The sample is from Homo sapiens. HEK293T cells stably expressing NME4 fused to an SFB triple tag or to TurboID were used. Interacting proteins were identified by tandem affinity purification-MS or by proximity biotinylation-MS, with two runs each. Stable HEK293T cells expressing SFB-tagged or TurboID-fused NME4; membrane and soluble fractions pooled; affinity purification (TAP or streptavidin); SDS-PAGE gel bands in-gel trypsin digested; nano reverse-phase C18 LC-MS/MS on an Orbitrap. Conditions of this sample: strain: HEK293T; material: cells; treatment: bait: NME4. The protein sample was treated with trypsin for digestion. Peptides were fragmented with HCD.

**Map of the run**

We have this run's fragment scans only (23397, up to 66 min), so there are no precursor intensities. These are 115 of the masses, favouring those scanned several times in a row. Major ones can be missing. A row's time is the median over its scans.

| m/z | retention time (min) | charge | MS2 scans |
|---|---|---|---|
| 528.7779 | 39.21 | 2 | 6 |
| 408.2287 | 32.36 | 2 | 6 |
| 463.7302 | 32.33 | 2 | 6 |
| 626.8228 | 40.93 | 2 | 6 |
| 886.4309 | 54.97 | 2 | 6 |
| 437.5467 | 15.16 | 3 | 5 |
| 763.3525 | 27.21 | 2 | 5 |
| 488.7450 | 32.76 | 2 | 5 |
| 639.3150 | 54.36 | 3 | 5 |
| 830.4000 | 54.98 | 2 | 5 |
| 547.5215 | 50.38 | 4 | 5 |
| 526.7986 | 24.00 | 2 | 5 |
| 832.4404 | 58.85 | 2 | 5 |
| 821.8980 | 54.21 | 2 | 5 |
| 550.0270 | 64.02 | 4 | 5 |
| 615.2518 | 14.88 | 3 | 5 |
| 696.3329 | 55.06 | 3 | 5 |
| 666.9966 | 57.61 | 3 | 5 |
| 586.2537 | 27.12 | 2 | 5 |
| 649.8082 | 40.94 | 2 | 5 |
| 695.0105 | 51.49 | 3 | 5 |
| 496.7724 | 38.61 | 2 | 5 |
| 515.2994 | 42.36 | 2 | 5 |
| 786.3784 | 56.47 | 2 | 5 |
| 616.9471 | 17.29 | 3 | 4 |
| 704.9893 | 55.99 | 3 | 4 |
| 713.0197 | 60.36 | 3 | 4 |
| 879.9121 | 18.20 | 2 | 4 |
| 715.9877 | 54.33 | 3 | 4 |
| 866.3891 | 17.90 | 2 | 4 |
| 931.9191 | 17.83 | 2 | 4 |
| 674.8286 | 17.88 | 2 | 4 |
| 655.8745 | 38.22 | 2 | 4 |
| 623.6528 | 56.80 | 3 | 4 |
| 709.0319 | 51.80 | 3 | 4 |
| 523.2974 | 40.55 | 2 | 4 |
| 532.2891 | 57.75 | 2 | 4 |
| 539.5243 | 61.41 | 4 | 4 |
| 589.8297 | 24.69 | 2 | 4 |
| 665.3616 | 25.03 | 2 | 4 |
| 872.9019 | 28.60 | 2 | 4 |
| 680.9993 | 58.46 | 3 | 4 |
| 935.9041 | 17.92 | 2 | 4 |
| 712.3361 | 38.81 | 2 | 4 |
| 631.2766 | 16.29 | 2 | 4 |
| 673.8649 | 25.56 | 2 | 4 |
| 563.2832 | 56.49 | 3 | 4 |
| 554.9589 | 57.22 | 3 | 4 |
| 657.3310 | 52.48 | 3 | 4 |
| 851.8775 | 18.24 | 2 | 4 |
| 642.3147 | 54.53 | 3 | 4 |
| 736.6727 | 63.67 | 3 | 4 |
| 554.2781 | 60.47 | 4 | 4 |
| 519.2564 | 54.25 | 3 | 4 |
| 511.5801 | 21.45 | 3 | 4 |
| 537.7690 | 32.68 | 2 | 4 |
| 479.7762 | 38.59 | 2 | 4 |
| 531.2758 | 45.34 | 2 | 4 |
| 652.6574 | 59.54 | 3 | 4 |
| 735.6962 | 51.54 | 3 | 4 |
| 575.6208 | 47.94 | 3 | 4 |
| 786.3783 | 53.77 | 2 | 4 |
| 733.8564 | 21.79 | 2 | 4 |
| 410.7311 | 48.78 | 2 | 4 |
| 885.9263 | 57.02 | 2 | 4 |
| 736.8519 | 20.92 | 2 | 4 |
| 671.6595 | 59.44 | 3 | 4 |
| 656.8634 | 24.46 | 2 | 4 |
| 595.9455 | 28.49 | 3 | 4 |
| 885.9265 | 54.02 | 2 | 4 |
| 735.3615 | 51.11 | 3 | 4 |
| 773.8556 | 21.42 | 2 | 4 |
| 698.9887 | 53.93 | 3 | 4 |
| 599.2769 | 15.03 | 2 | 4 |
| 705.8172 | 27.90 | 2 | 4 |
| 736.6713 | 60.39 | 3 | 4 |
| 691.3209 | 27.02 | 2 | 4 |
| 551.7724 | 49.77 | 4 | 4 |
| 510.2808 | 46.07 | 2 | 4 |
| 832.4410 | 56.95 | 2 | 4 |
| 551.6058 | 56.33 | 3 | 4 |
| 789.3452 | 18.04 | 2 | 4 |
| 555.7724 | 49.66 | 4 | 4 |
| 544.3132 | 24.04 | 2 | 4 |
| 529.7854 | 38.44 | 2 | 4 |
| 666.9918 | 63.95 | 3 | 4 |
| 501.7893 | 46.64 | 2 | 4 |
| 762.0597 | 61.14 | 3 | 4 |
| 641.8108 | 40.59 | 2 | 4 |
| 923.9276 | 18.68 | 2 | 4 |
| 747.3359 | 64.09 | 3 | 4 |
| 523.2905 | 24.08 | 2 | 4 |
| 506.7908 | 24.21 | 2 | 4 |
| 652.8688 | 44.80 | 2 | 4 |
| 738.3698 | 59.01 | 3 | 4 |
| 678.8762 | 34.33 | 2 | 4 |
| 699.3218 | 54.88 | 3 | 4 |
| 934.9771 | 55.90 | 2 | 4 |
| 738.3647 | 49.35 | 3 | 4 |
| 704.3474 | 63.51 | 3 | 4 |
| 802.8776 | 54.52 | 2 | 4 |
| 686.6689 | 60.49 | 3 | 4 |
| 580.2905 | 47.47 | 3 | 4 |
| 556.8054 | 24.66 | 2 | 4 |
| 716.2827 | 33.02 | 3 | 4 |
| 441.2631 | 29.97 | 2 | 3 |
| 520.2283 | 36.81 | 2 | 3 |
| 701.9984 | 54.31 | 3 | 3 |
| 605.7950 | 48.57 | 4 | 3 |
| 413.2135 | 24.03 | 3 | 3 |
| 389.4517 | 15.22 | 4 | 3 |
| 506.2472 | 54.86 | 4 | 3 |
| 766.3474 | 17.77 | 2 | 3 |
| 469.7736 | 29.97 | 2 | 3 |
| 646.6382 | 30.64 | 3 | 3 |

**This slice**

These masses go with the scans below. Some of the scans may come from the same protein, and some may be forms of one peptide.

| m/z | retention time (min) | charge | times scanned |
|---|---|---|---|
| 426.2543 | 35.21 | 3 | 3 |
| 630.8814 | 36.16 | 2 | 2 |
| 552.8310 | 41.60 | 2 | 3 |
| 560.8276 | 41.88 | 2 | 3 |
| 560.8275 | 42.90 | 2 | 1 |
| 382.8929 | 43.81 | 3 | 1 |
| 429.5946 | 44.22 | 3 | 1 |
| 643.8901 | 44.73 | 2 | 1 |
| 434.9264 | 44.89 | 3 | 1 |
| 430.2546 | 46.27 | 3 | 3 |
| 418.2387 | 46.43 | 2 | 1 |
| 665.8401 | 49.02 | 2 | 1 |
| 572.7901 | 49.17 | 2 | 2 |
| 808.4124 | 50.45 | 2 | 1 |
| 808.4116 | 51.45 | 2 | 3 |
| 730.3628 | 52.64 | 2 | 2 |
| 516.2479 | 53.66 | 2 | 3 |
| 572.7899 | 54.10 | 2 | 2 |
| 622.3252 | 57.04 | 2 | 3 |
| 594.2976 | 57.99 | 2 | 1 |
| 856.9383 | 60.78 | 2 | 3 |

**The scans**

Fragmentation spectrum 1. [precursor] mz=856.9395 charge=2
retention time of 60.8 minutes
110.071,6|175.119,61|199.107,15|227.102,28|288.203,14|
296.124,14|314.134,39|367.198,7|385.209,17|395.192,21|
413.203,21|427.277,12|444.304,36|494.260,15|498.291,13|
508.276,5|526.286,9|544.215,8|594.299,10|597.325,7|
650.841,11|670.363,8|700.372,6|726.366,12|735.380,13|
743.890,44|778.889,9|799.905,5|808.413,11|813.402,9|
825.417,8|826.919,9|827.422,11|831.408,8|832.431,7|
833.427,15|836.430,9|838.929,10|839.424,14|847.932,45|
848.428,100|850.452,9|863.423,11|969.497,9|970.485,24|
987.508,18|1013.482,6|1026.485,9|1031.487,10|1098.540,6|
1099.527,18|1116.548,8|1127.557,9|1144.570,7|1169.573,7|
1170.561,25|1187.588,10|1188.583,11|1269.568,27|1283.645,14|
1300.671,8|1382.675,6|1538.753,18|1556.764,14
Fragment ions: 110.071 -> immonium H, 175.119 -> y1, 199.107 -> a2, 227.102 -> b2, 296.124 -> b3-H2O, 314.134 -> b3, 385.209 -> a4, 395.192 -> b4-H2O, 413.203 -> b4, 427.277 -> y3-NH3, 444.304 -> y3, 494.260 -> y7++, 498.291 -> a5, 508.276 -> b5-H2O, 526.286 -> b5, 544.215 -> internal HYQD, 594.299 -> y9++, 597.325 -> b6, 650.841 -> y10++, 670.363 -> y5-NH3, 700.372 -> y11++, 726.366 -> b7, 735.380 -> y12-NH3++, 743.890 -> y12++, 799.905 -> y13-NH3++, 808.413 -> y13++, 832.431 -> y6-H2O, 833.427 -> y6-NH3, 847.932 -> precursor-H2O++, 848.428 -> precursor-NH3++, 850.452 -> y6, 863.423 -> b8, 969.497 -> y7-H2O, 970.485 -> y7-NH3, 987.508 -> y7, 1026.485 -> b9, 1098.540 -> y8-H2O, 1099.527 -> y8-NH3, 1116.548 -> y8, 1169.573 -> y9-H2O, 1170.561 -> y9-NH3, 1187.588 -> y9, 1188.583 -> y9 isotope, 1269.568 -> b11, 1283.645 -> y10-NH3, 1300.671 -> y10, 1538.753 -> b13
Candidate sequences:
#1 PESVLAEHYQDLRR	near certain, 99%
Source protein: Nucleoside diphosphate kinase, mitochondrial (NME4, O00746)

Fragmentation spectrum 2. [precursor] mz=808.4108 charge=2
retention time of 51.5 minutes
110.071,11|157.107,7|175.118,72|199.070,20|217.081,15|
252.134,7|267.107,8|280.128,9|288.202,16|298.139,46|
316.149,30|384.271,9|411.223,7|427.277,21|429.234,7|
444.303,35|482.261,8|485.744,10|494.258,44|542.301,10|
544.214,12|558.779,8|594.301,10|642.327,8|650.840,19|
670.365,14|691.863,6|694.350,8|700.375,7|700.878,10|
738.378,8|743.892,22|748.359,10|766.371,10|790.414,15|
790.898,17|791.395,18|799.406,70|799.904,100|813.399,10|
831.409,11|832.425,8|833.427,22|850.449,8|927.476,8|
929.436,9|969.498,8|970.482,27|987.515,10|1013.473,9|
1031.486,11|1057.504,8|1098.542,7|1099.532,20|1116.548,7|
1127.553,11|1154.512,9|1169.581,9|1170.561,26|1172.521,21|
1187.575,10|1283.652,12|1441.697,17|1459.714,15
Against scan 1, the neutral mass is about 97.06 Da lighter. Recurring here: that scan's y7, y7++, y8, y9, y9++, y10++, y11++ and y12++. Shifted by that mass: that scan's b3 to 217.081 (b2 here), b4 to 316.149 (b3 here), b5 to 429.234 (b4 here), b8 to 766.371 (b7 here), b9 to 929.436 (b8 here).
Fragment ions: 110.071 -> immonium H, 157.107 -> y1-H2O, 175.118 -> y1, 199.070 -> b2-H2O, 217.081 -> b2, 267.107 -> internal EH, 298.139 -> b3-H2O, 316.149 -> b3, 411.223 -> b4-H2O, 427.277 -> y3-NH3, 429.234 -> b4, 444.303 -> y3, 482.261 -> b5-H2O, 485.744 -> y7-NH3++, 494.258 -> y7++, 542.301 -> y4-NH3, 544.214 -> internal HYQD, 558.779 -> y8++, 594.301 -> y9++, 642.327 -> y10-NH3++, 650.840 -> y10++, 670.365 -> y5-NH3, 691.863 -> y11-NH3++, 700.375 -> y11++, 700.878 -> y11++ isotope, 738.378 -> a7, 743.892 -> y12++, 748.359 -> b7-H2O, 766.371 -> b7, 799.406 -> precursor-H2O++, 799.904 -> precursor-NH3++, 833.427 -> y6-NH3, 850.449 -> y6, 929.436 -> b8, 969.498 -> y7-H2O, 970.482 -> y7-NH3, 987.515 -> y7, 1057.504 -> b9, 1098.542 -> y8-H2O, 1099.532 -> y8-NH3, 1116.548 -> y8, 1154.512 -> b10-H2O, 1169.581 -> y9-H2O, 1170.561 -> y9-NH3, 1172.521 -> b10, 1187.575 -> y9, 1283.652 -> y10-NH3, 1441.697 -> b12
Candidate sequences:
#1 ESVLAEHYQDLRR	near certain, 99%
Source protein: Nucleoside diphosphate kinase, mitochondrial (NME4, O00746)

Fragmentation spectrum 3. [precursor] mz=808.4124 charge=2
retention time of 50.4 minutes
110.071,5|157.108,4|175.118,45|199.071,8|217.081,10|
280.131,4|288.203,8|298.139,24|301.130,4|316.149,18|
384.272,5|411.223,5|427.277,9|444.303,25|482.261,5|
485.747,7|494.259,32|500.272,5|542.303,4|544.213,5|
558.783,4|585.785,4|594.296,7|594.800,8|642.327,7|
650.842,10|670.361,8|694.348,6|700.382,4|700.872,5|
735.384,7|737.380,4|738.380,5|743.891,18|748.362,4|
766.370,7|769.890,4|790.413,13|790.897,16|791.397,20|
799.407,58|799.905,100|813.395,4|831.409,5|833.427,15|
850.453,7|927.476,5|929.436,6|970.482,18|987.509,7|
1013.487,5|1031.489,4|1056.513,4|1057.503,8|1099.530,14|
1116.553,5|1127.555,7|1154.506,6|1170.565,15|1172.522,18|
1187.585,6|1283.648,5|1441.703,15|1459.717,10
Same precursor as scan 2. The peaks in common include that scan's y7++, y8, y8++, y9, y9++, y10++, y11++ and y12++.
Fragment ions: 110.071 -> immonium H, 157.108 -> y1-H2O, 175.118 -> y1, 199.071 -> b2-H2O, 217.081 -> b2, 298.139 -> b3-H2O, 301.130 -> internal HY, 316.149 -> b3, 411.223 -> b4-H2O, 427.277 -> y3-NH3, 444.303 -> y3, 482.261 -> b5-H2O, 485.747 -> y7-NH3++, 494.259 -> y7++, 500.272 -> b5, 542.303 -> y4-NH3, 544.213 -> internal HYQD, 558.783 -> y8++, 585.785 -> y9-NH3++, 594.296 -> y9++, 594.800 -> y9++ isotope, 642.327 -> y10-NH3++, 650.842 -> y10++, 670.361 -> y5-NH3, 700.382 -> y11++, 735.384 -> y12-NH3++, 738.380 -> a7, 743.891 -> y12++, 748.362 -> b7-H2O, 766.370 -> b7, 799.407 -> precursor-H2O++, 799.905 -> precursor-NH3++, 833.427 -> y6-NH3, 850.453 -> y6, 929.436 -> b8, 970.482 -> y7-NH3, 987.509 -> y7, 1057.503 -> b9, 1099.530 -> y8-NH3, 1116.553 -> y8, 1154.506 -> b10-H2O, 1170.565 -> y9-NH3, 1172.522 -> b10, 1187.585 -> y9, 1283.648 -> y10-NH3, 1441.703 -> b12
Candidate sequences:
#1 ESVLAEHYQDLRR	near certain, 99%
Source protein: Nucleoside diphosphate kinase, mitochondrial (NME4, O00746)

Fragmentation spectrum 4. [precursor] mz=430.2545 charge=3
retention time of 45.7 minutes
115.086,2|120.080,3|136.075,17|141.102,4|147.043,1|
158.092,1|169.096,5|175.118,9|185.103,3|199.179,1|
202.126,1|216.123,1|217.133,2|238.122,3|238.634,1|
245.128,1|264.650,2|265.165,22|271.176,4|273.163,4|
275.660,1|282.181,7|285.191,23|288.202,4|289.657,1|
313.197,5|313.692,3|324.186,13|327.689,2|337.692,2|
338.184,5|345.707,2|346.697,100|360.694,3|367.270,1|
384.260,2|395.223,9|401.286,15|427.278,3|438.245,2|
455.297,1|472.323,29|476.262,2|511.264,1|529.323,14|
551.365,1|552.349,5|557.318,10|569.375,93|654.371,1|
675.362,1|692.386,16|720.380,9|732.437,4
Fragment ions: 120.080 -> immonium F, 136.075 -> immonium Y, 141.102 -> internal PA-CO, 158.092 -> y1-NH3, 169.096 -> internal PA, 175.118 -> y1, 185.103 -> b1, 217.133 -> internal PF-CO, 245.128 -> internal PF, 271.176 -> y2-NH3, 282.181 -> internal PAL, 285.191 -> y5++, 288.202 -> y2, 313.197 -> b2, 360.694 -> b5++, 384.260 -> y3-NH3, 401.286 -> y3, 455.297 -> y4-NH3, 472.323 -> y4, 529.323 -> a4, 552.349 -> y5-NH3, 557.318 -> b4, 569.375 -> y5, 692.386 -> a5, 720.380 -> b5, 732.437 -> y6
Candidate sequences:
#1 (+27.99)-RKPFYPALIR	very likely, 85%
#2 anything else	long shot, 15%
Source protein: Nucleoside diphosphate kinase, mitochondrial (NME4, O00746)

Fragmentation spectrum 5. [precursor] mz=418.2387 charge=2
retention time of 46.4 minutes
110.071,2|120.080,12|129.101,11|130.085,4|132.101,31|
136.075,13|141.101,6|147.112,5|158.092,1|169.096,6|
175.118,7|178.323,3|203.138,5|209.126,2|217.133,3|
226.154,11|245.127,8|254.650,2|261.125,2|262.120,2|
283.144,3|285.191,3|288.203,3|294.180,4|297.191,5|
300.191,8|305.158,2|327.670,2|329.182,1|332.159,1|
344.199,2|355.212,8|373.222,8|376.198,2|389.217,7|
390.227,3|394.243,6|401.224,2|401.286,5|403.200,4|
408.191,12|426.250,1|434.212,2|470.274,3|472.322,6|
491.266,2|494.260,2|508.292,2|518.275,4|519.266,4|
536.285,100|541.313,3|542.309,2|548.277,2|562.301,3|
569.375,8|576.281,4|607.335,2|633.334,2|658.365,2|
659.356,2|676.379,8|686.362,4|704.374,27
Fragment ions: 120.080 -> immonium F, 132.101 -> y1, 136.075 -> immonium Y, 141.101 -> internal PA-CO, 169.096 -> internal PA, 203.138 -> y2, 209.126 -> b2-NH3, 217.133 -> internal PF-CO, 226.154 -> b2, 245.127 -> internal PF, 300.191 -> y3, 332.159 -> internal YPA, 355.212 -> b3-H2O, 373.222 -> b3, 408.191 -> internal PFY, 508.292 -> a4, 518.275 -> b4-H2O, 536.285 -> b4, 576.281 -> internal PFYPA, 633.334 -> b5, 676.379 -> a6, 686.362 -> b6-H2O, 704.374 -> b6
Candidate sequences:
#1 KPFYPAL	very likely, 95%
Source protein: Nucleoside diphosphate kinase, mitochondrial (NME4, O00746)

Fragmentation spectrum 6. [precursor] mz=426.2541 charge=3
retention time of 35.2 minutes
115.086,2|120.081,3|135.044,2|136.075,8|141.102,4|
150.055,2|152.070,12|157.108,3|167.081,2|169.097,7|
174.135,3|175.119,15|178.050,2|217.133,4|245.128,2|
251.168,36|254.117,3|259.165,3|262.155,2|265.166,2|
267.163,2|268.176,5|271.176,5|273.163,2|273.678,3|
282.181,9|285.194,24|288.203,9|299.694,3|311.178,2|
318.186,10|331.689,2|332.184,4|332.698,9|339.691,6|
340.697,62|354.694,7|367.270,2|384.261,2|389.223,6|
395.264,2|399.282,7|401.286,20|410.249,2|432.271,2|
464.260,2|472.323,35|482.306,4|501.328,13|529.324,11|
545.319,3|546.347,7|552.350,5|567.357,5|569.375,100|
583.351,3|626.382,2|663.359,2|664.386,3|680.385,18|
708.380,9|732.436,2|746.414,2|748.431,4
Fragment ions: none made
Candidate sequences: unassigned

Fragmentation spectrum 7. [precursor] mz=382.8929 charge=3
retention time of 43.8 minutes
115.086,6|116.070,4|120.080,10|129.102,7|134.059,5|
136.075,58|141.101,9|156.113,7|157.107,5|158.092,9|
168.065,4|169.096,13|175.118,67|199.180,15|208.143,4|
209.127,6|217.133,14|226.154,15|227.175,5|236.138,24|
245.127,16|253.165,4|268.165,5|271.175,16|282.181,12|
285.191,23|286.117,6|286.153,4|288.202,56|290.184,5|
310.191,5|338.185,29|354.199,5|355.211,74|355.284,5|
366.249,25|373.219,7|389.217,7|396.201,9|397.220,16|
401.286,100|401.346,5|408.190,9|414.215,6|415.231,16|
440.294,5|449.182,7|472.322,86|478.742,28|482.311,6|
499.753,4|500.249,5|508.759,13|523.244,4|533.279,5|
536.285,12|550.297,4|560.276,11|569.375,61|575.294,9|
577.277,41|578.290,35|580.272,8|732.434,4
Fragment ions: 120.080 -> immonium F, 136.075 -> immonium Y, 141.101 -> internal PA-CO, 157.107 -> y1-H2O, 158.092 -> y1-NH3, 169.096 -> internal PA, 175.118 -> y1, 199.180 -> internal LI-CO, 217.133 -> internal PF-CO, 227.175 -> internal LI, 245.127 -> internal PF, 268.165 -> b2, 271.175 -> y2-NH3, 282.181 -> internal PAL, 285.191 -> y5++, 288.202 -> y2, 397.220 -> b3-H2O, 401.286 -> y3, 408.190 -> internal PFY, 415.231 -> b3, 472.322 -> y4, 550.297 -> a4, 569.375 -> y5, 578.290 -> b4, 732.434 -> y6
Candidate sequences:
#1 (+42.01)-KPFYPALIR	toss-up, 45%
#2 anything else	toss-up, 55%
Source protein: Nucleoside diphosphate kinase, mitochondrial (NME4, O00746), if the peptide is right

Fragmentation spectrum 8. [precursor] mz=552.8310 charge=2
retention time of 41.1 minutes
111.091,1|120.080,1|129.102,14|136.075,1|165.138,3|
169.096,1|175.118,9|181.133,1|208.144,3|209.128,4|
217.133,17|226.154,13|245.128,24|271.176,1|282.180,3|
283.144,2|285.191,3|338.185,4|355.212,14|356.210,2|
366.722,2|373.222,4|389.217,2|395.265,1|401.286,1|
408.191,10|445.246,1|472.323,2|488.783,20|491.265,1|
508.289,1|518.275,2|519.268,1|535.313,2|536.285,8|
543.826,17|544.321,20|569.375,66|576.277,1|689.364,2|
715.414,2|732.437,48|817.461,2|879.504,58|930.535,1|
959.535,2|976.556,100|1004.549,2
Against scan 5, the neutral mass is about 269.18 Da heavier. Shared peaks include that scan's b2, b3 and b4. Shifted by that mass: scan 5's y1 to 401.286 (y3 here), y2 to 472.323 (y4 here), y3 to 569.375 (y5 here).
Fragment ions: 120.080 -> immonium F, 136.075 -> immonium Y, 169.096 -> internal PA, 175.118 -> y1, 208.144 -> b2-H2O, 209.128 -> b2-NH3, 217.133 -> internal PF-CO, 226.154 -> b2, 245.128 -> internal PF, 271.176 -> y2-NH3, 282.180 -> internal PAL, 285.191 -> y5++, 355.212 -> b3-H2O, 366.722 -> y6++, 373.222 -> b3, 395.265 -> internal PALI, 401.286 -> y3, 408.191 -> internal PFY, 445.246 -> internal YPAL, 472.323 -> y4, 488.783 -> y8++, 508.289 -> a4, 518.275 -> b4-H2O, 536.285 -> b4, 543.826 -> precursor-H2O++, 544.321 -> precursor-NH3++, 569.375 -> y5, 576.277 -> internal PFYPA, 689.364 -> internal PFYPAL, 715.414 -> y6-NH3, 732.437 -> y6, 817.461 -> b7, 879.504 -> y7, 930.535 -> b8, 959.535 -> y8-NH3, 976.556 -> y8
Candidate sequences:
#1 KPFYPALIR	near certain, 99%
Source protein: Nucleoside diphosphate kinase, mitochondrial (NME4, O00746)

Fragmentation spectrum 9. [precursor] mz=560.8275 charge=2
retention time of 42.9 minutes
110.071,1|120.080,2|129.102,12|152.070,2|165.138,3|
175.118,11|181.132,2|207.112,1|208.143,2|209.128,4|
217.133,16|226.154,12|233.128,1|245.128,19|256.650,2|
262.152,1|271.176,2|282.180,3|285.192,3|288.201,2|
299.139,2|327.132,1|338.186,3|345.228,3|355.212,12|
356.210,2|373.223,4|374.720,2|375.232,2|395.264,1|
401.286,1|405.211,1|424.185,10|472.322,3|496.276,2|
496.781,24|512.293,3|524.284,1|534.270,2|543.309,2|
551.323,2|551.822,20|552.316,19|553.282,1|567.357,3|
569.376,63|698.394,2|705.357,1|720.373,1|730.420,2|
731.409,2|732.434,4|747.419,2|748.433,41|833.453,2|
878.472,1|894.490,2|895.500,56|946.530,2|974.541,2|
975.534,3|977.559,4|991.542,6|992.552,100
Fragment ions: none made
Candidate sequences: no reliable match

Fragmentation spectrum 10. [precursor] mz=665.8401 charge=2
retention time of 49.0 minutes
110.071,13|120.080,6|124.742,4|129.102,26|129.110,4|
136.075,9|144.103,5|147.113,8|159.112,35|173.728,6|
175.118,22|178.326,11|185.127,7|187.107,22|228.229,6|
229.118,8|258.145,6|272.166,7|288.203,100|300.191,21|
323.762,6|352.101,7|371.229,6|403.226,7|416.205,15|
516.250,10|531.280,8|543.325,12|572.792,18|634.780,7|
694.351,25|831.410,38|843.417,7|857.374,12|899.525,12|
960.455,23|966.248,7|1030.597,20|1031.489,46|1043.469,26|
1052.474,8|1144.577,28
Relative to scan 2, this peptide measures about 285.14 Da lighter. Shared peaks include scan 2's y1. Moved by the same mass, divided by the ion's charge: that scan's y8 to 831.410 (y6 here), y8++ to 416.205 (y6++ here).
Fragment ions: 110.071 -> immonium H, 136.075 -> immonium Y, 159.112 -> a2, 175.118 -> y1, 185.127 -> internal LA, 187.107 -> b2, 229.118 -> internal DL, 288.203 -> y2, 300.191 -> b3, 371.229 -> b4, 403.226 -> y3, 416.205 -> y6++, 516.250 -> y8++, 531.280 -> y4, 572.792 -> y9++, 694.351 -> y5, 831.410 -> y6, 960.455 -> y7, 1031.489 -> y8, 1043.469 -> b9, 1144.577 -> y9
Candidate sequences:
#1 SVLAEHYQDLR	near certain, 99%
Source protein: Nucleoside diphosphate kinase, mitochondrial (NME4, O00746)

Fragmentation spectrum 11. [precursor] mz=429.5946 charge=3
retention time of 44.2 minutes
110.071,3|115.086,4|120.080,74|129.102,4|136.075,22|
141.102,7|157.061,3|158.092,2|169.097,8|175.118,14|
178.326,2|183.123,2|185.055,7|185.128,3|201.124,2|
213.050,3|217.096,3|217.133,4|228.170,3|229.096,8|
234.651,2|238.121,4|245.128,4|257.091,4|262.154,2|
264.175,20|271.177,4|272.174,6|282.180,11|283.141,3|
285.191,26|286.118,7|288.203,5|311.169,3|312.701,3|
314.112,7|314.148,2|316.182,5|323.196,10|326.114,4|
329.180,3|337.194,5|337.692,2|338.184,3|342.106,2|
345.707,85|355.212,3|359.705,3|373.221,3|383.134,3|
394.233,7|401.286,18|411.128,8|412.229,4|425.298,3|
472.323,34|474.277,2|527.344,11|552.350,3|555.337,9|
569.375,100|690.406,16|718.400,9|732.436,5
Against scan 4, this peptide measures about 1.98 Da lighter. Shared peaks include scan 4's y1, y2, y3, y4, y5, y5++ and y6. Shifted by that mass, divided by the ion's charge: scan 4's b1 to 183.123, b4 to 555.337, b5 to 718.400, b5++ to 359.705.
Fragment ions: 120.080 -> immonium F, 136.075 -> immonium Y, 141.102 -> internal PA-CO, 158.092 -> y1-NH3, 169.097 -> internal PA, 175.118 -> y1, 183.123 -> b1, 185.128 -> internal AL, 217.133 -> internal PF-CO, 245.128 -> internal PF, 271.177 -> y2-NH3, 282.180 -> internal PAL, 285.191 -> y5++, 288.203 -> y2, 359.705 -> b5++, 373.221 -> internal KPF, 401.286 -> y3, 472.323 -> y4, 527.344 -> a4, 552.350 -> y5-NH3, 555.337 -> b4, 569.375 -> y5, 690.406 -> a5, 718.400 -> b5, 732.436 -> y6
Candidate sequences:
#1 (+26.02)-RKPFYPALIR	likely, 65%
#2 anything else	long shot, 35%
Source protein: Nucleoside diphosphate kinase, mitochondrial (NME4, O00746), if the peptide is right

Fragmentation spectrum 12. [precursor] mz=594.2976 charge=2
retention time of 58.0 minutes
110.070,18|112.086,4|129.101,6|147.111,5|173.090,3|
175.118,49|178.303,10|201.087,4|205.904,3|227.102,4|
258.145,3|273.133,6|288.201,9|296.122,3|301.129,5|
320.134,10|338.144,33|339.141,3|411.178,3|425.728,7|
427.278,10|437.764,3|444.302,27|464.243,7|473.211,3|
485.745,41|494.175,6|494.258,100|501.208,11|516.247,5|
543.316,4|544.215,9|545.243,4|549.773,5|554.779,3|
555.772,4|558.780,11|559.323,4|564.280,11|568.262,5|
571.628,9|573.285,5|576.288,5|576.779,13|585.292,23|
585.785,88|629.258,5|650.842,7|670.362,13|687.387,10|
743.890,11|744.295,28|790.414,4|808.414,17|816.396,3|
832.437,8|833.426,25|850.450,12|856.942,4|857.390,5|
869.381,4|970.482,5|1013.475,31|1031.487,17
Compared with scan 2, this peptide measures about 428.23 Da lighter. Recurring here: scan 2's y1, y3, y6, y7++ and y8++. Moved by the same mass: scan 2's b7 to 338.144 (b3 here), b8 to 501.208 (b4 here), b10 to 744.295 (b6 here), b12 to 1013.475 (b8 here).
Fragment ions: 110.070 -> immonium H, 112.086 -> immonium R-NH3, 173.090 -> a2, 175.118 -> y1, 201.087 -> b2, 273.133 -> internal HY-CO, 301.129 -> internal HY, 320.134 -> b3-H2O, 338.144 -> b3, 425.728 -> y6++, 427.278 -> y3-NH3, 444.302 -> y3, 473.211 -> a4, 485.745 -> y7-NH3++, 494.258 -> y7++, 501.208 -> b4, 544.215 -> internal HYQD, 549.773 -> y8-H2O++, 558.780 -> y8++, 559.323 -> y4, 585.292 -> precursor-H2O++, 585.785 -> precursor-NH3++, 629.258 -> b5, 670.362 -> y5-NH3, 687.387 -> y5, 744.295 -> b6, 832.437 -> y6-H2O, 833.426 -> y6-NH3, 850.450 -> y6, 970.482 -> y7-NH3, 1013.475 -> b8
Candidate sequences:
#1 AEHYQDLRR	near certain, 99%
Source protein: Nucleoside diphosphate kinase, mitochondrial (NME4, O00746)

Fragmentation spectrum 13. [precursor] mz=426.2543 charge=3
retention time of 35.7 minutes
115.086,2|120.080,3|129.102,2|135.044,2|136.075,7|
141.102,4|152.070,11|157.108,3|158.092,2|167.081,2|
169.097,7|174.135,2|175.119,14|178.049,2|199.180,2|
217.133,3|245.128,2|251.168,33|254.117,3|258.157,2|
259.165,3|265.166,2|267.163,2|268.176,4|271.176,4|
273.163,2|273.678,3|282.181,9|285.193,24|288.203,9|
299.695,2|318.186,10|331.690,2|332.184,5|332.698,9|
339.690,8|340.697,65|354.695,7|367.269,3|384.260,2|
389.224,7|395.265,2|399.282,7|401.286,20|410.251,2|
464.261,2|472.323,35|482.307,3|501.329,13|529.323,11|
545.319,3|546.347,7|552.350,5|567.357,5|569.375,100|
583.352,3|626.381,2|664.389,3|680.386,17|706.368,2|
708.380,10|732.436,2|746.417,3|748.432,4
Fragment ions: none made
Candidate sequences: unknown

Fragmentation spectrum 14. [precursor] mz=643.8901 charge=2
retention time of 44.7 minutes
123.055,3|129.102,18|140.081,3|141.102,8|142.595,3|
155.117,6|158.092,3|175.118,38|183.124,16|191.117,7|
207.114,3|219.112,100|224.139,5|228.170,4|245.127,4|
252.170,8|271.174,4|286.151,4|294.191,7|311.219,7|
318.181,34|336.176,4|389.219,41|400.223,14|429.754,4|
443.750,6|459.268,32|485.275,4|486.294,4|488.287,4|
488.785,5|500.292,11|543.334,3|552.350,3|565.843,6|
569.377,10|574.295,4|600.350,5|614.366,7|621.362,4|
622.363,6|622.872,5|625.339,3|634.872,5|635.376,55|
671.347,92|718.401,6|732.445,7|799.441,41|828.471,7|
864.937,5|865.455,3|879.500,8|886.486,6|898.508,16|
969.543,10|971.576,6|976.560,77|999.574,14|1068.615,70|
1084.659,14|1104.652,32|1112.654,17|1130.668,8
Against scan 4, this peptide measures about 1.98 Da lighter. The peaks in common include that scan's y1, y5 and y6. Shifted by that mass: that scan's b1 to 183.124, b2 to 311.219, b5 to 718.401.
Fragment ions: 158.092 -> y1-NH3, 175.118 -> y1, 183.124 -> b1, 271.174 -> y2-NH3, 294.191 -> b2-NH3, 311.219 -> b2, 443.750 -> b7++, 488.785 -> y8++, 500.292 -> b8++, 552.350 -> y5-NH3, 569.377 -> y5, 635.376 -> precursor-NH3++, 718.401 -> b5, 732.445 -> y6, 879.500 -> y7, 886.486 -> b7, 971.576 -> a8, 976.560 -> y8, 999.574 -> b8, 1084.659 -> a9, 1104.652 -> y9, 1112.654 -> b9
Candidate sequences:
#1 (+26.02)-RKPFYPALIR	likely, 70%
#2 anything else	long shot, 30%
Source protein: Nucleoside diphosphate kinase, mitochondrial (NME4, O00746), if the peptide is right

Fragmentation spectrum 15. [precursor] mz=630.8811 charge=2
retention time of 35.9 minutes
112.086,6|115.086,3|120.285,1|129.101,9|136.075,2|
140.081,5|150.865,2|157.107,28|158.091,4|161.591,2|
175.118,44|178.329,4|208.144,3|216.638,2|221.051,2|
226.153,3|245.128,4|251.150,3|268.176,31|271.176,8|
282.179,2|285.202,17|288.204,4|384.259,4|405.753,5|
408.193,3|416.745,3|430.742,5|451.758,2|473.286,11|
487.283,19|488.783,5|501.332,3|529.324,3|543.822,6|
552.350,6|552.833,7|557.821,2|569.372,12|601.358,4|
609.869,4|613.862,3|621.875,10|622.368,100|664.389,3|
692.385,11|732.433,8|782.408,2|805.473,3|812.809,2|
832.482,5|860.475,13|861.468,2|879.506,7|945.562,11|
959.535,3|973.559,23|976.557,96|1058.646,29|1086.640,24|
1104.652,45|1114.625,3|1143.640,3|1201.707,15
Against scan 4, this peptide measures about 27.99 Da lighter. Recurring here: scan 4's y1, y2, y5 and y6. Shifted by that mass: scan 4's b2 to 285.202, b4 to 529.324, b5 to 692.385.
Fragment ions: 112.086 -> immonium R-NH3, 136.075 -> immonium Y, 157.107 -> y1-H2O, 158.091 -> y1-NH3, 175.118 -> y1, 226.153 -> internal KP, 245.128 -> internal PF, 268.176 -> b2-NH3, 271.176 -> y2-NH3, 282.179 -> internal PAL, 285.202 -> b2, 288.204 -> y2, 384.259 -> y3-NH3, 408.193 -> internal PFY, 430.742 -> b7++, 487.283 -> b8++, 488.783 -> y8++, 529.324 -> b4, 543.822 -> b9++, 552.350 -> y5-NH3, 552.833 -> y9++, 569.372 -> y5, 621.875 -> precursor-H2O++, 622.368 -> precursor-NH3++, 664.389 -> a5, 692.385 -> b5, 732.433 -> y6, 832.482 -> a7, 860.475 -> b7, 879.506 -> y7, 945.562 -> a8, 959.535 -> y8-NH3, 973.559 -> b8, 976.557 -> y8, 1058.646 -> a9, 1086.640 -> b9, 1104.652 -> y9
Candidate sequences:
#1 RKPFYPALIR	near certain, 99%
Source protein: Nucleoside diphosphate kinase, mitochondrial (NME4, O00746)

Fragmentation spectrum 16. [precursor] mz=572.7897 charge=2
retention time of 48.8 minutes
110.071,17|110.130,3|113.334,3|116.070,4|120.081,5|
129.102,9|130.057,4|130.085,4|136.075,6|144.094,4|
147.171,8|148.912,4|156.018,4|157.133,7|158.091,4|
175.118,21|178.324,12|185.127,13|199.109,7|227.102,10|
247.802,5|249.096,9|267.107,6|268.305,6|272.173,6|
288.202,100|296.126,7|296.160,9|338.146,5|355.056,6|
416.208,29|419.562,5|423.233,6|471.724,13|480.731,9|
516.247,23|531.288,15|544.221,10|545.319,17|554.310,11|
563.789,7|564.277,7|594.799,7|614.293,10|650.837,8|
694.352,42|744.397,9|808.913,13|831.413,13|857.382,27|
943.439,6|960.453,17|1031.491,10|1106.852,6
Compared with scan 10, this peptide measures about 186.10 Da lighter. The peaks in common include scan 10's y2, y4, y5, y6, y6++, y7, y8 and y8++. Moved by the same mass: that scan's b4 to 185.127 (b2 here), b9 to 857.382 (b7 here).
Fragment ions: 110.071 -> immonium H, 136.075 -> immonium Y, 157.133 -> a2, 158.091 -> y1-NH3, 175.118 -> y1, 185.127 -> b2, 249.096 -> internal EH-H2O, 267.107 -> internal EH, 288.202 -> y2, 296.160 -> b3-H2O, 338.146 -> internal AEH, 416.208 -> y6++, 471.724 -> y7-H2O++, 480.731 -> y7++, 516.247 -> y8++, 531.288 -> y4, 563.789 -> precursor-H2O++, 564.277 -> precursor-NH3++, 614.293 -> b5, 694.352 -> y5, 831.413 -> y6, 857.382 -> b7, 960.453 -> y7, 1031.491 -> y8
Candidate sequences:
#1 LAEHYQDLR	near certain, 99%
Source protein: Nucleoside diphosphate kinase, mitochondrial (NME4, O00746)

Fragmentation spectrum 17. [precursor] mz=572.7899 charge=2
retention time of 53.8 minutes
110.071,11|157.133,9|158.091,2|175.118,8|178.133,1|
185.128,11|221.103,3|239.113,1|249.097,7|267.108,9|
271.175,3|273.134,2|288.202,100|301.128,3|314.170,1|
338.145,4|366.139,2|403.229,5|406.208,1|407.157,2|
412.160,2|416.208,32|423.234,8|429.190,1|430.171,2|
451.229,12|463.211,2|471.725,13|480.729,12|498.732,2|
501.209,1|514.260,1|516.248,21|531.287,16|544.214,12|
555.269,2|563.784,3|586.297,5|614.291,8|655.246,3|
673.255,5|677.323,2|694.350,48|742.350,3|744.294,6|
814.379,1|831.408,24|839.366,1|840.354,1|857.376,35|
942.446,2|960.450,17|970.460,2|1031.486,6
The same precursor as scan 16, but 5 min later. Shared peaks include scan 16's y4, y5, y6, y6++, y7, y7++, y8 and y8++.
Fragment ions: 110.071 -> immonium H, 157.133 -> a2, 158.091 -> y1-NH3, 175.118 -> y1, 185.128 -> b2, 239.113 -> internal EH-CO, 249.097 -> internal EH-H2O, 267.108 -> internal EH, 271.175 -> y2-NH3, 273.134 -> internal HY-CO, 288.202 -> y2, 301.128 -> internal HY, 314.170 -> b3, 338.145 -> internal AEH, 403.229 -> y3, 407.157 -> internal YQD, 412.160 -> internal EHY-H2O, 416.208 -> y6++, 423.234 -> a4, 429.190 -> b7++, 430.171 -> internal EHY, 451.229 -> b4, 471.725 -> y7-H2O++, 480.729 -> y7++, 501.209 -> internal AEHY, 514.260 -> y4-NH3, 516.248 -> y8++, 531.287 -> y4, 544.214 -> internal HYQD, 563.784 -> precursor-H2O++, 586.297 -> a5, 614.291 -> b5, 677.323 -> y5-NH3, 694.350 -> y5, 742.350 -> b6, 814.379 -> y6-NH3, 831.408 -> y6, 839.366 -> b7-H2O, 840.354 -> b7-NH3, 857.376 -> b7, 942.446 -> y7-H2O, 960.450 -> y7, 970.460 -> b8, 1031.486 -> y8
Candidate sequences:
#1 LAEHYQDLR	near certain, 99%
Source protein: Nucleoside diphosphate kinase, mitochondrial (NME4, O00746)

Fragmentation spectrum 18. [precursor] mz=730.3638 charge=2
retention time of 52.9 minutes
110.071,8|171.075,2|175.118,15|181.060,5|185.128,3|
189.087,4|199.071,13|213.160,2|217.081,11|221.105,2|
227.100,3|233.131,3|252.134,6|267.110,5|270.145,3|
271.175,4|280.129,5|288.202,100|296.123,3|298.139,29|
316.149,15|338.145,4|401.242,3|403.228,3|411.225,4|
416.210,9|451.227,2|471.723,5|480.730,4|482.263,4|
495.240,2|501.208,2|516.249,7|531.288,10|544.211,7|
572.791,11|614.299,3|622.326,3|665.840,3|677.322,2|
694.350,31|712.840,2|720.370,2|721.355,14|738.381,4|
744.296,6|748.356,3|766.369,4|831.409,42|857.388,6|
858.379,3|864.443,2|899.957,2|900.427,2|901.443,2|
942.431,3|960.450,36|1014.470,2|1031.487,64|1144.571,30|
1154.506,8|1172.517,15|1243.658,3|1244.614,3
Relative to scan 10, the neutral mass is about 129.05 Da heavier. Recurring here: scan 10's y5, y6, y6++, y7, y8, y8++, y9 and y9++. Moved by the same mass: that scan's b2 to 316.149 (b3 here), b9 to 1172.517 (b10 here).
Fragment ions: 110.071 -> immonium H, 175.118 -> y1, 185.128 -> internal LA, 189.087 -> a2, 199.071 -> b2-H2O, 213.160 -> internal VL, 217.081 -> b2, 267.110 -> internal EH, 271.175 -> y2-NH3, 288.202 -> y2, 298.139 -> b3-H2O, 316.149 -> b3, 338.145 -> internal AEH, 403.228 -> y3, 411.225 -> b4-H2O, 416.210 -> y6++, 451.227 -> internal LAEH, 471.723 -> y7-H2O++, 480.730 -> y7++, 482.263 -> b5-H2O, 501.208 -> internal AEHY, 516.249 -> y8++, 531.288 -> y4, 544.211 -> internal HYQD, 572.791 -> y9++, 622.326 -> y10++, 665.840 -> y11++, 677.322 -> y5-NH3, 694.350 -> y5, 721.355 -> precursor-H2O++, 738.381 -> a7, 748.356 -> b7-H2O, 766.369 -> b7, 831.409 -> y6, 942.431 -> y7-H2O, 960.450 -> y7, 1014.470 -> y8-NH3, 1031.487 -> y8, 1144.571 -> y9, 1154.506 -> b10-H2O, 1172.517 -> b10
Candidate sequences:
#1 ESVLAEHYQDLR	near certain, 99%
Source protein: Nucleoside diphosphate kinase, mitochondrial (NME4, O00746)

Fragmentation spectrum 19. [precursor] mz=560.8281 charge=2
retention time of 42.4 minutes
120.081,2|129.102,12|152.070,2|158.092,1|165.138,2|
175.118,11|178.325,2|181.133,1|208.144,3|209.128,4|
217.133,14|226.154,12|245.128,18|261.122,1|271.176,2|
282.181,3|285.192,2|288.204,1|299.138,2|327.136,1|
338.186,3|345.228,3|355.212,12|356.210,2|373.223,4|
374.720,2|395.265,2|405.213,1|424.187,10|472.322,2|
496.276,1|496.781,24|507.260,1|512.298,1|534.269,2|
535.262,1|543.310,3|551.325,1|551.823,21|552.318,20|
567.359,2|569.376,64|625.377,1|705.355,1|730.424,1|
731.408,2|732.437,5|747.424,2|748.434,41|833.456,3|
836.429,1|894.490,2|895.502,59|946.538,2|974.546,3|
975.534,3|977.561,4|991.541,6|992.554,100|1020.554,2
Fragment ions: none made
Candidate sequences: no reliable match

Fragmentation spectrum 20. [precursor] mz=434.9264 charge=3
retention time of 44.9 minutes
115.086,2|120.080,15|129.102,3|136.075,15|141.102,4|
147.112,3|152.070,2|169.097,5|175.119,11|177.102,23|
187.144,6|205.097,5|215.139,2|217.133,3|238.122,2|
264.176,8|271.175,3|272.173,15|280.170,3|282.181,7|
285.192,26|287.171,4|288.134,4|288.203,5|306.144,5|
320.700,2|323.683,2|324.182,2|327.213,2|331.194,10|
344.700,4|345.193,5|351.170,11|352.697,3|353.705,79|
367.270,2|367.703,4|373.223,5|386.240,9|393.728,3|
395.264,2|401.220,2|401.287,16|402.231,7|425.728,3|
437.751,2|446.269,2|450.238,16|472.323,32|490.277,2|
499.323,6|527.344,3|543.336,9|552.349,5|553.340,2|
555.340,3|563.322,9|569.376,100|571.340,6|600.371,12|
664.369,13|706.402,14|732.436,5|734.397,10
Against scan 15, this peptide measures about 42.01 Da heavier. The peaks in common include that scan's y1, y2, y5 and y6. Moved by the same mass: that scan's b2 to 327.213, b4 to 571.340, b5 to 734.397.
Fragment ions: 120.080 -> immonium F, 136.075 -> immonium Y, 141.102 -> internal PA-CO, 169.097 -> internal PA, 175.119 -> y1, 271.175 -> y2-NH3, 282.181 -> internal PAL, 285.192 -> y5++, 288.203 -> y2, 327.213 -> b2, 367.703 -> b5++, 373.223 -> internal KPF, 395.264 -> internal PALI, 401.287 -> y3, 472.323 -> y4, 543.336 -> a4, 552.349 -> y5-NH3, 569.376 -> y5, 571.340 -> b4, 706.402 -> a5, 732.436 -> y6, 734.397 -> b5
Candidate sequences:
#1 (+42.01)-RKPFYPALIR	likely, 75%
#2 anything else	long shot, 25%
Source protein: Nucleoside diphosphate kinase, mitochondrial (NME4, O00746), if the peptide is right

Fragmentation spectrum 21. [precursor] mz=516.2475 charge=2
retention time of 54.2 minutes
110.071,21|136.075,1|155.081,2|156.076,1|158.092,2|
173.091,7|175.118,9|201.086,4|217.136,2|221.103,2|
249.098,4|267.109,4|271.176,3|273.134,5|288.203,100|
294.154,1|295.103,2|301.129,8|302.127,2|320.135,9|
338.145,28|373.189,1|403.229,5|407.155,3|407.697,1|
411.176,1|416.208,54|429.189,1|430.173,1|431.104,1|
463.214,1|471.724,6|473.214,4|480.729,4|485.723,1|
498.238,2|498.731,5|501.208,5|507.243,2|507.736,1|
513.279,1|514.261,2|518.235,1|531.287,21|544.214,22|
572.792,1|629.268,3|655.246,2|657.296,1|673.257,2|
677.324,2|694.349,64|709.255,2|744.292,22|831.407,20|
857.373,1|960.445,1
Compared with scan 16, this peptide measures about 113.08 Da lighter. Recurring here: scan 16's y1, y2, y4, y5, y6, y6++, y7 and y7++. Shifted by that mass: that scan's b5 to 501.208 (b4 here), b7 to 744.292 (b6 here).
Fragment ions: 110.071 -> immonium H, 136.075 -> immonium Y, 158.092 -> y1-NH3, 173.091 -> a2, 175.118 -> y1, 201.086 -> b2, 249.098 -> internal EH-H2O, 267.109 -> internal EH, 271.176 -> y2-NH3, 273.134 -> internal HY-CO, 288.203 -> y2, 301.129 -> internal HY, 320.135 -> b3-H2O, 338.145 -> b3, 403.229 -> y3, 407.155 -> internal YQD, 407.697 -> y6-NH3++, 416.208 -> y6++, 429.189 -> b7++, 430.173 -> internal EHY, 471.724 -> y7-H2O++, 473.214 -> a4, 480.729 -> y7++, 501.208 -> b4, 507.243 -> precursor-H2O++, 507.736 -> precursor-NH3++, 513.279 -> y4-H2O, 514.261 -> y4-NH3, 531.287 -> y4, 544.214 -> internal HYQD, 629.268 -> b5, 677.324 -> y5-NH3, 694.349 -> y5, 744.292 -> b6, 831.407 -> y6, 857.373 -> b7, 960.445 -> y7
Candidate sequences:
#1 AEHYQDLR	near certain, 99%
Source protein: Nucleoside diphosphate kinase, mitochondrial (NME4, O00746)

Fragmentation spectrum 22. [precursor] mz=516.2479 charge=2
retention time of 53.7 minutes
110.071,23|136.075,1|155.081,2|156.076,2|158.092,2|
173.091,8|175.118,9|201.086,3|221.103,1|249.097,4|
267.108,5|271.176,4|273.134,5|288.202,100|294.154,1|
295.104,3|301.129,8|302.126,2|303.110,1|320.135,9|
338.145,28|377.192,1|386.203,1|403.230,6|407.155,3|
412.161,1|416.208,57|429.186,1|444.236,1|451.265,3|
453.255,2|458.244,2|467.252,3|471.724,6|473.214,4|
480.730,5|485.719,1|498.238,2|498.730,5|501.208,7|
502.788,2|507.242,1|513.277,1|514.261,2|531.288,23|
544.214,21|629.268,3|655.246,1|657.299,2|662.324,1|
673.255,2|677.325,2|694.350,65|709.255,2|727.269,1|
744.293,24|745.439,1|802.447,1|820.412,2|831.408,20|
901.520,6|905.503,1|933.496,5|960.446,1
Same precursor as scan 21. Recurring here: scan 21's y2, y3, y4, y5, y6, y6++, y7 and y7++.
Fragment ions: 110.071 -> immonium H, 136.075 -> immonium Y, 158.092 -> y1-NH3, 173.091 -> a2, 175.118 -> y1, 201.086 -> b2, 249.097 -> internal EH-H2O, 267.108 -> internal EH, 271.176 -> y2-NH3, 273.134 -> internal HY-CO, 288.202 -> y2, 301.129 -> internal HY, 320.135 -> b3-H2O, 338.145 -> b3, 386.203 -> y3-NH3, 403.230 -> y3, 407.155 -> internal YQD, 416.208 -> y6++, 429.186 -> internal HYQ, 471.724 -> y7-H2O++, 473.214 -> a4, 480.730 -> y7++, 501.208 -> b4, 507.242 -> precursor-H2O++, 513.277 -> y4-H2O, 514.261 -> y4-NH3, 531.288 -> y4, 544.214 -> internal HYQD, 629.268 -> b5, 677.325 -> y5-NH3, 694.350 -> y5, 727.269 -> b6-NH3, 744.293 -> b6, 831.408 -> y6, 960.446 -> y7
Candidate sequences:
#1 AEHYQDLR	near certain, 99%
Source protein: Nucleoside diphosphate kinase, mitochondrial (NME4, O00746)

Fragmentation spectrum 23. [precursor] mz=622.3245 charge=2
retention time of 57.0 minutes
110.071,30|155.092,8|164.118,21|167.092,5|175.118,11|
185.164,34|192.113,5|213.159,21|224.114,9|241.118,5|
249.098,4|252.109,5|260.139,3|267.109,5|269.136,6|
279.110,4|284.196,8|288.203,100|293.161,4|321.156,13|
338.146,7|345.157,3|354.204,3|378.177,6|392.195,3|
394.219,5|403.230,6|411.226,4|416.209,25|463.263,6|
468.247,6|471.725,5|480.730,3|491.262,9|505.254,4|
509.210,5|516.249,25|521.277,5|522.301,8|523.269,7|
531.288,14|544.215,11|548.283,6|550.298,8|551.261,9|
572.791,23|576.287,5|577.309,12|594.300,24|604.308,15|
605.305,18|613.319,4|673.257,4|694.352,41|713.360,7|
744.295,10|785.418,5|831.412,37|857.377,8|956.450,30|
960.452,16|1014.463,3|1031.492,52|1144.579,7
Relative to scan 10, the neutral mass is about 87.03 Da lighter. The peaks in common include that scan's y5, y6, y6++, y7, y8, y8++, y9 and y9++. Moved by the same mass: that scan's b3 to 213.159 (b2 here), b4 to 284.196 (b3 here), b9 to 956.450 (b8 here).
Fragment ions: 110.071 -> immonium H, 175.118 -> y1, 185.164 -> a2, 213.159 -> b2, 249.098 -> internal EH-H2O, 267.109 -> internal EH, 284.196 -> b3, 288.203 -> y2, 338.146 -> internal AEH, 403.230 -> y3, 416.209 -> y6++, 471.725 -> y7-H2O++, 480.730 -> y7++, 516.249 -> y8++, 522.301 -> a5, 531.288 -> y4, 544.215 -> internal HYQD, 550.298 -> b5, 572.791 -> y9++, 613.319 -> precursor-H2O++, 694.352 -> y5, 713.360 -> b6, 831.412 -> y6, 956.450 -> b8, 960.452 -> y7, 1014.463 -> y8-NH3, 1031.492 -> y8, 1144.579 -> y9
Candidate sequences:
#1 VLAEHYQDLR	near certain, 99%
Source protein: Nucleoside diphosphate kinase, mitochondrial (NME4, O00746)

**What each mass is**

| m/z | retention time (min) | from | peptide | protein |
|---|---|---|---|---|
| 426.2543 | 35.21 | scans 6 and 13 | unknown | - |
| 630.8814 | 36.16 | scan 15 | RKPFYPALIR | NME4 |
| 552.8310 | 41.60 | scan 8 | KPFYPALIR | NME4 |
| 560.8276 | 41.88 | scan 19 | unknown | - |
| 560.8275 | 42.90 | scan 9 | unknown | - |
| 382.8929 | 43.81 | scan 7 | (+42.01)-KPFYPALIR (only a guess) | NME4, if the peptide is right |
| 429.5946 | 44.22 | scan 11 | (+26.02)-RKPFYPALIR (uncertain) | NME4, if the peptide is right |
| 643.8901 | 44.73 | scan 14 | (+26.02)-RKPFYPALIR (uncertain) | NME4, if the peptide is right |
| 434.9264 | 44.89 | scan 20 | (+42.01)-RKPFYPALIR (uncertain) | NME4, if the peptide is right |
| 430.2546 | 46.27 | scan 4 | (+27.99)-RKPFYPALIR | NME4 |
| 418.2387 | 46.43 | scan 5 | KPFYPAL | NME4 |
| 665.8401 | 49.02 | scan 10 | SVLAEHYQDLR | NME4 |
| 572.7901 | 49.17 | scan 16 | LAEHYQDLR | NME4 |
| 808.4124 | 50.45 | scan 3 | ESVLAEHYQDLRR | NME4 |
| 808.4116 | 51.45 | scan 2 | ESVLAEHYQDLRR | NME4 |
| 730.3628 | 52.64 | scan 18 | ESVLAEHYQDLR | NME4 |
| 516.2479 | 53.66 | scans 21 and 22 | AEHYQDLR | NME4 |
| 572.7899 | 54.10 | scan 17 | LAEHYQDLR | NME4 |
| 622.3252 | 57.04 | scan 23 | VLAEHYQDLR | NME4 |
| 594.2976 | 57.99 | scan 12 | AEHYQDLRR | NME4 |
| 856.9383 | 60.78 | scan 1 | PESVLAEHYQDLRR | NME4 |

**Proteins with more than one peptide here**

- Scans 1, 2, 3, 4, 5, 8, 10, 12, 15, 16, 17, 18, 21, 22 and 23: 11 peptides of Nucleoside diphosphate kinase, mitochondrial (NME4, O00746). These scans cover residues 77-99 of its 187 residues. Scans 7, 11, 14 and 20 may belong here too.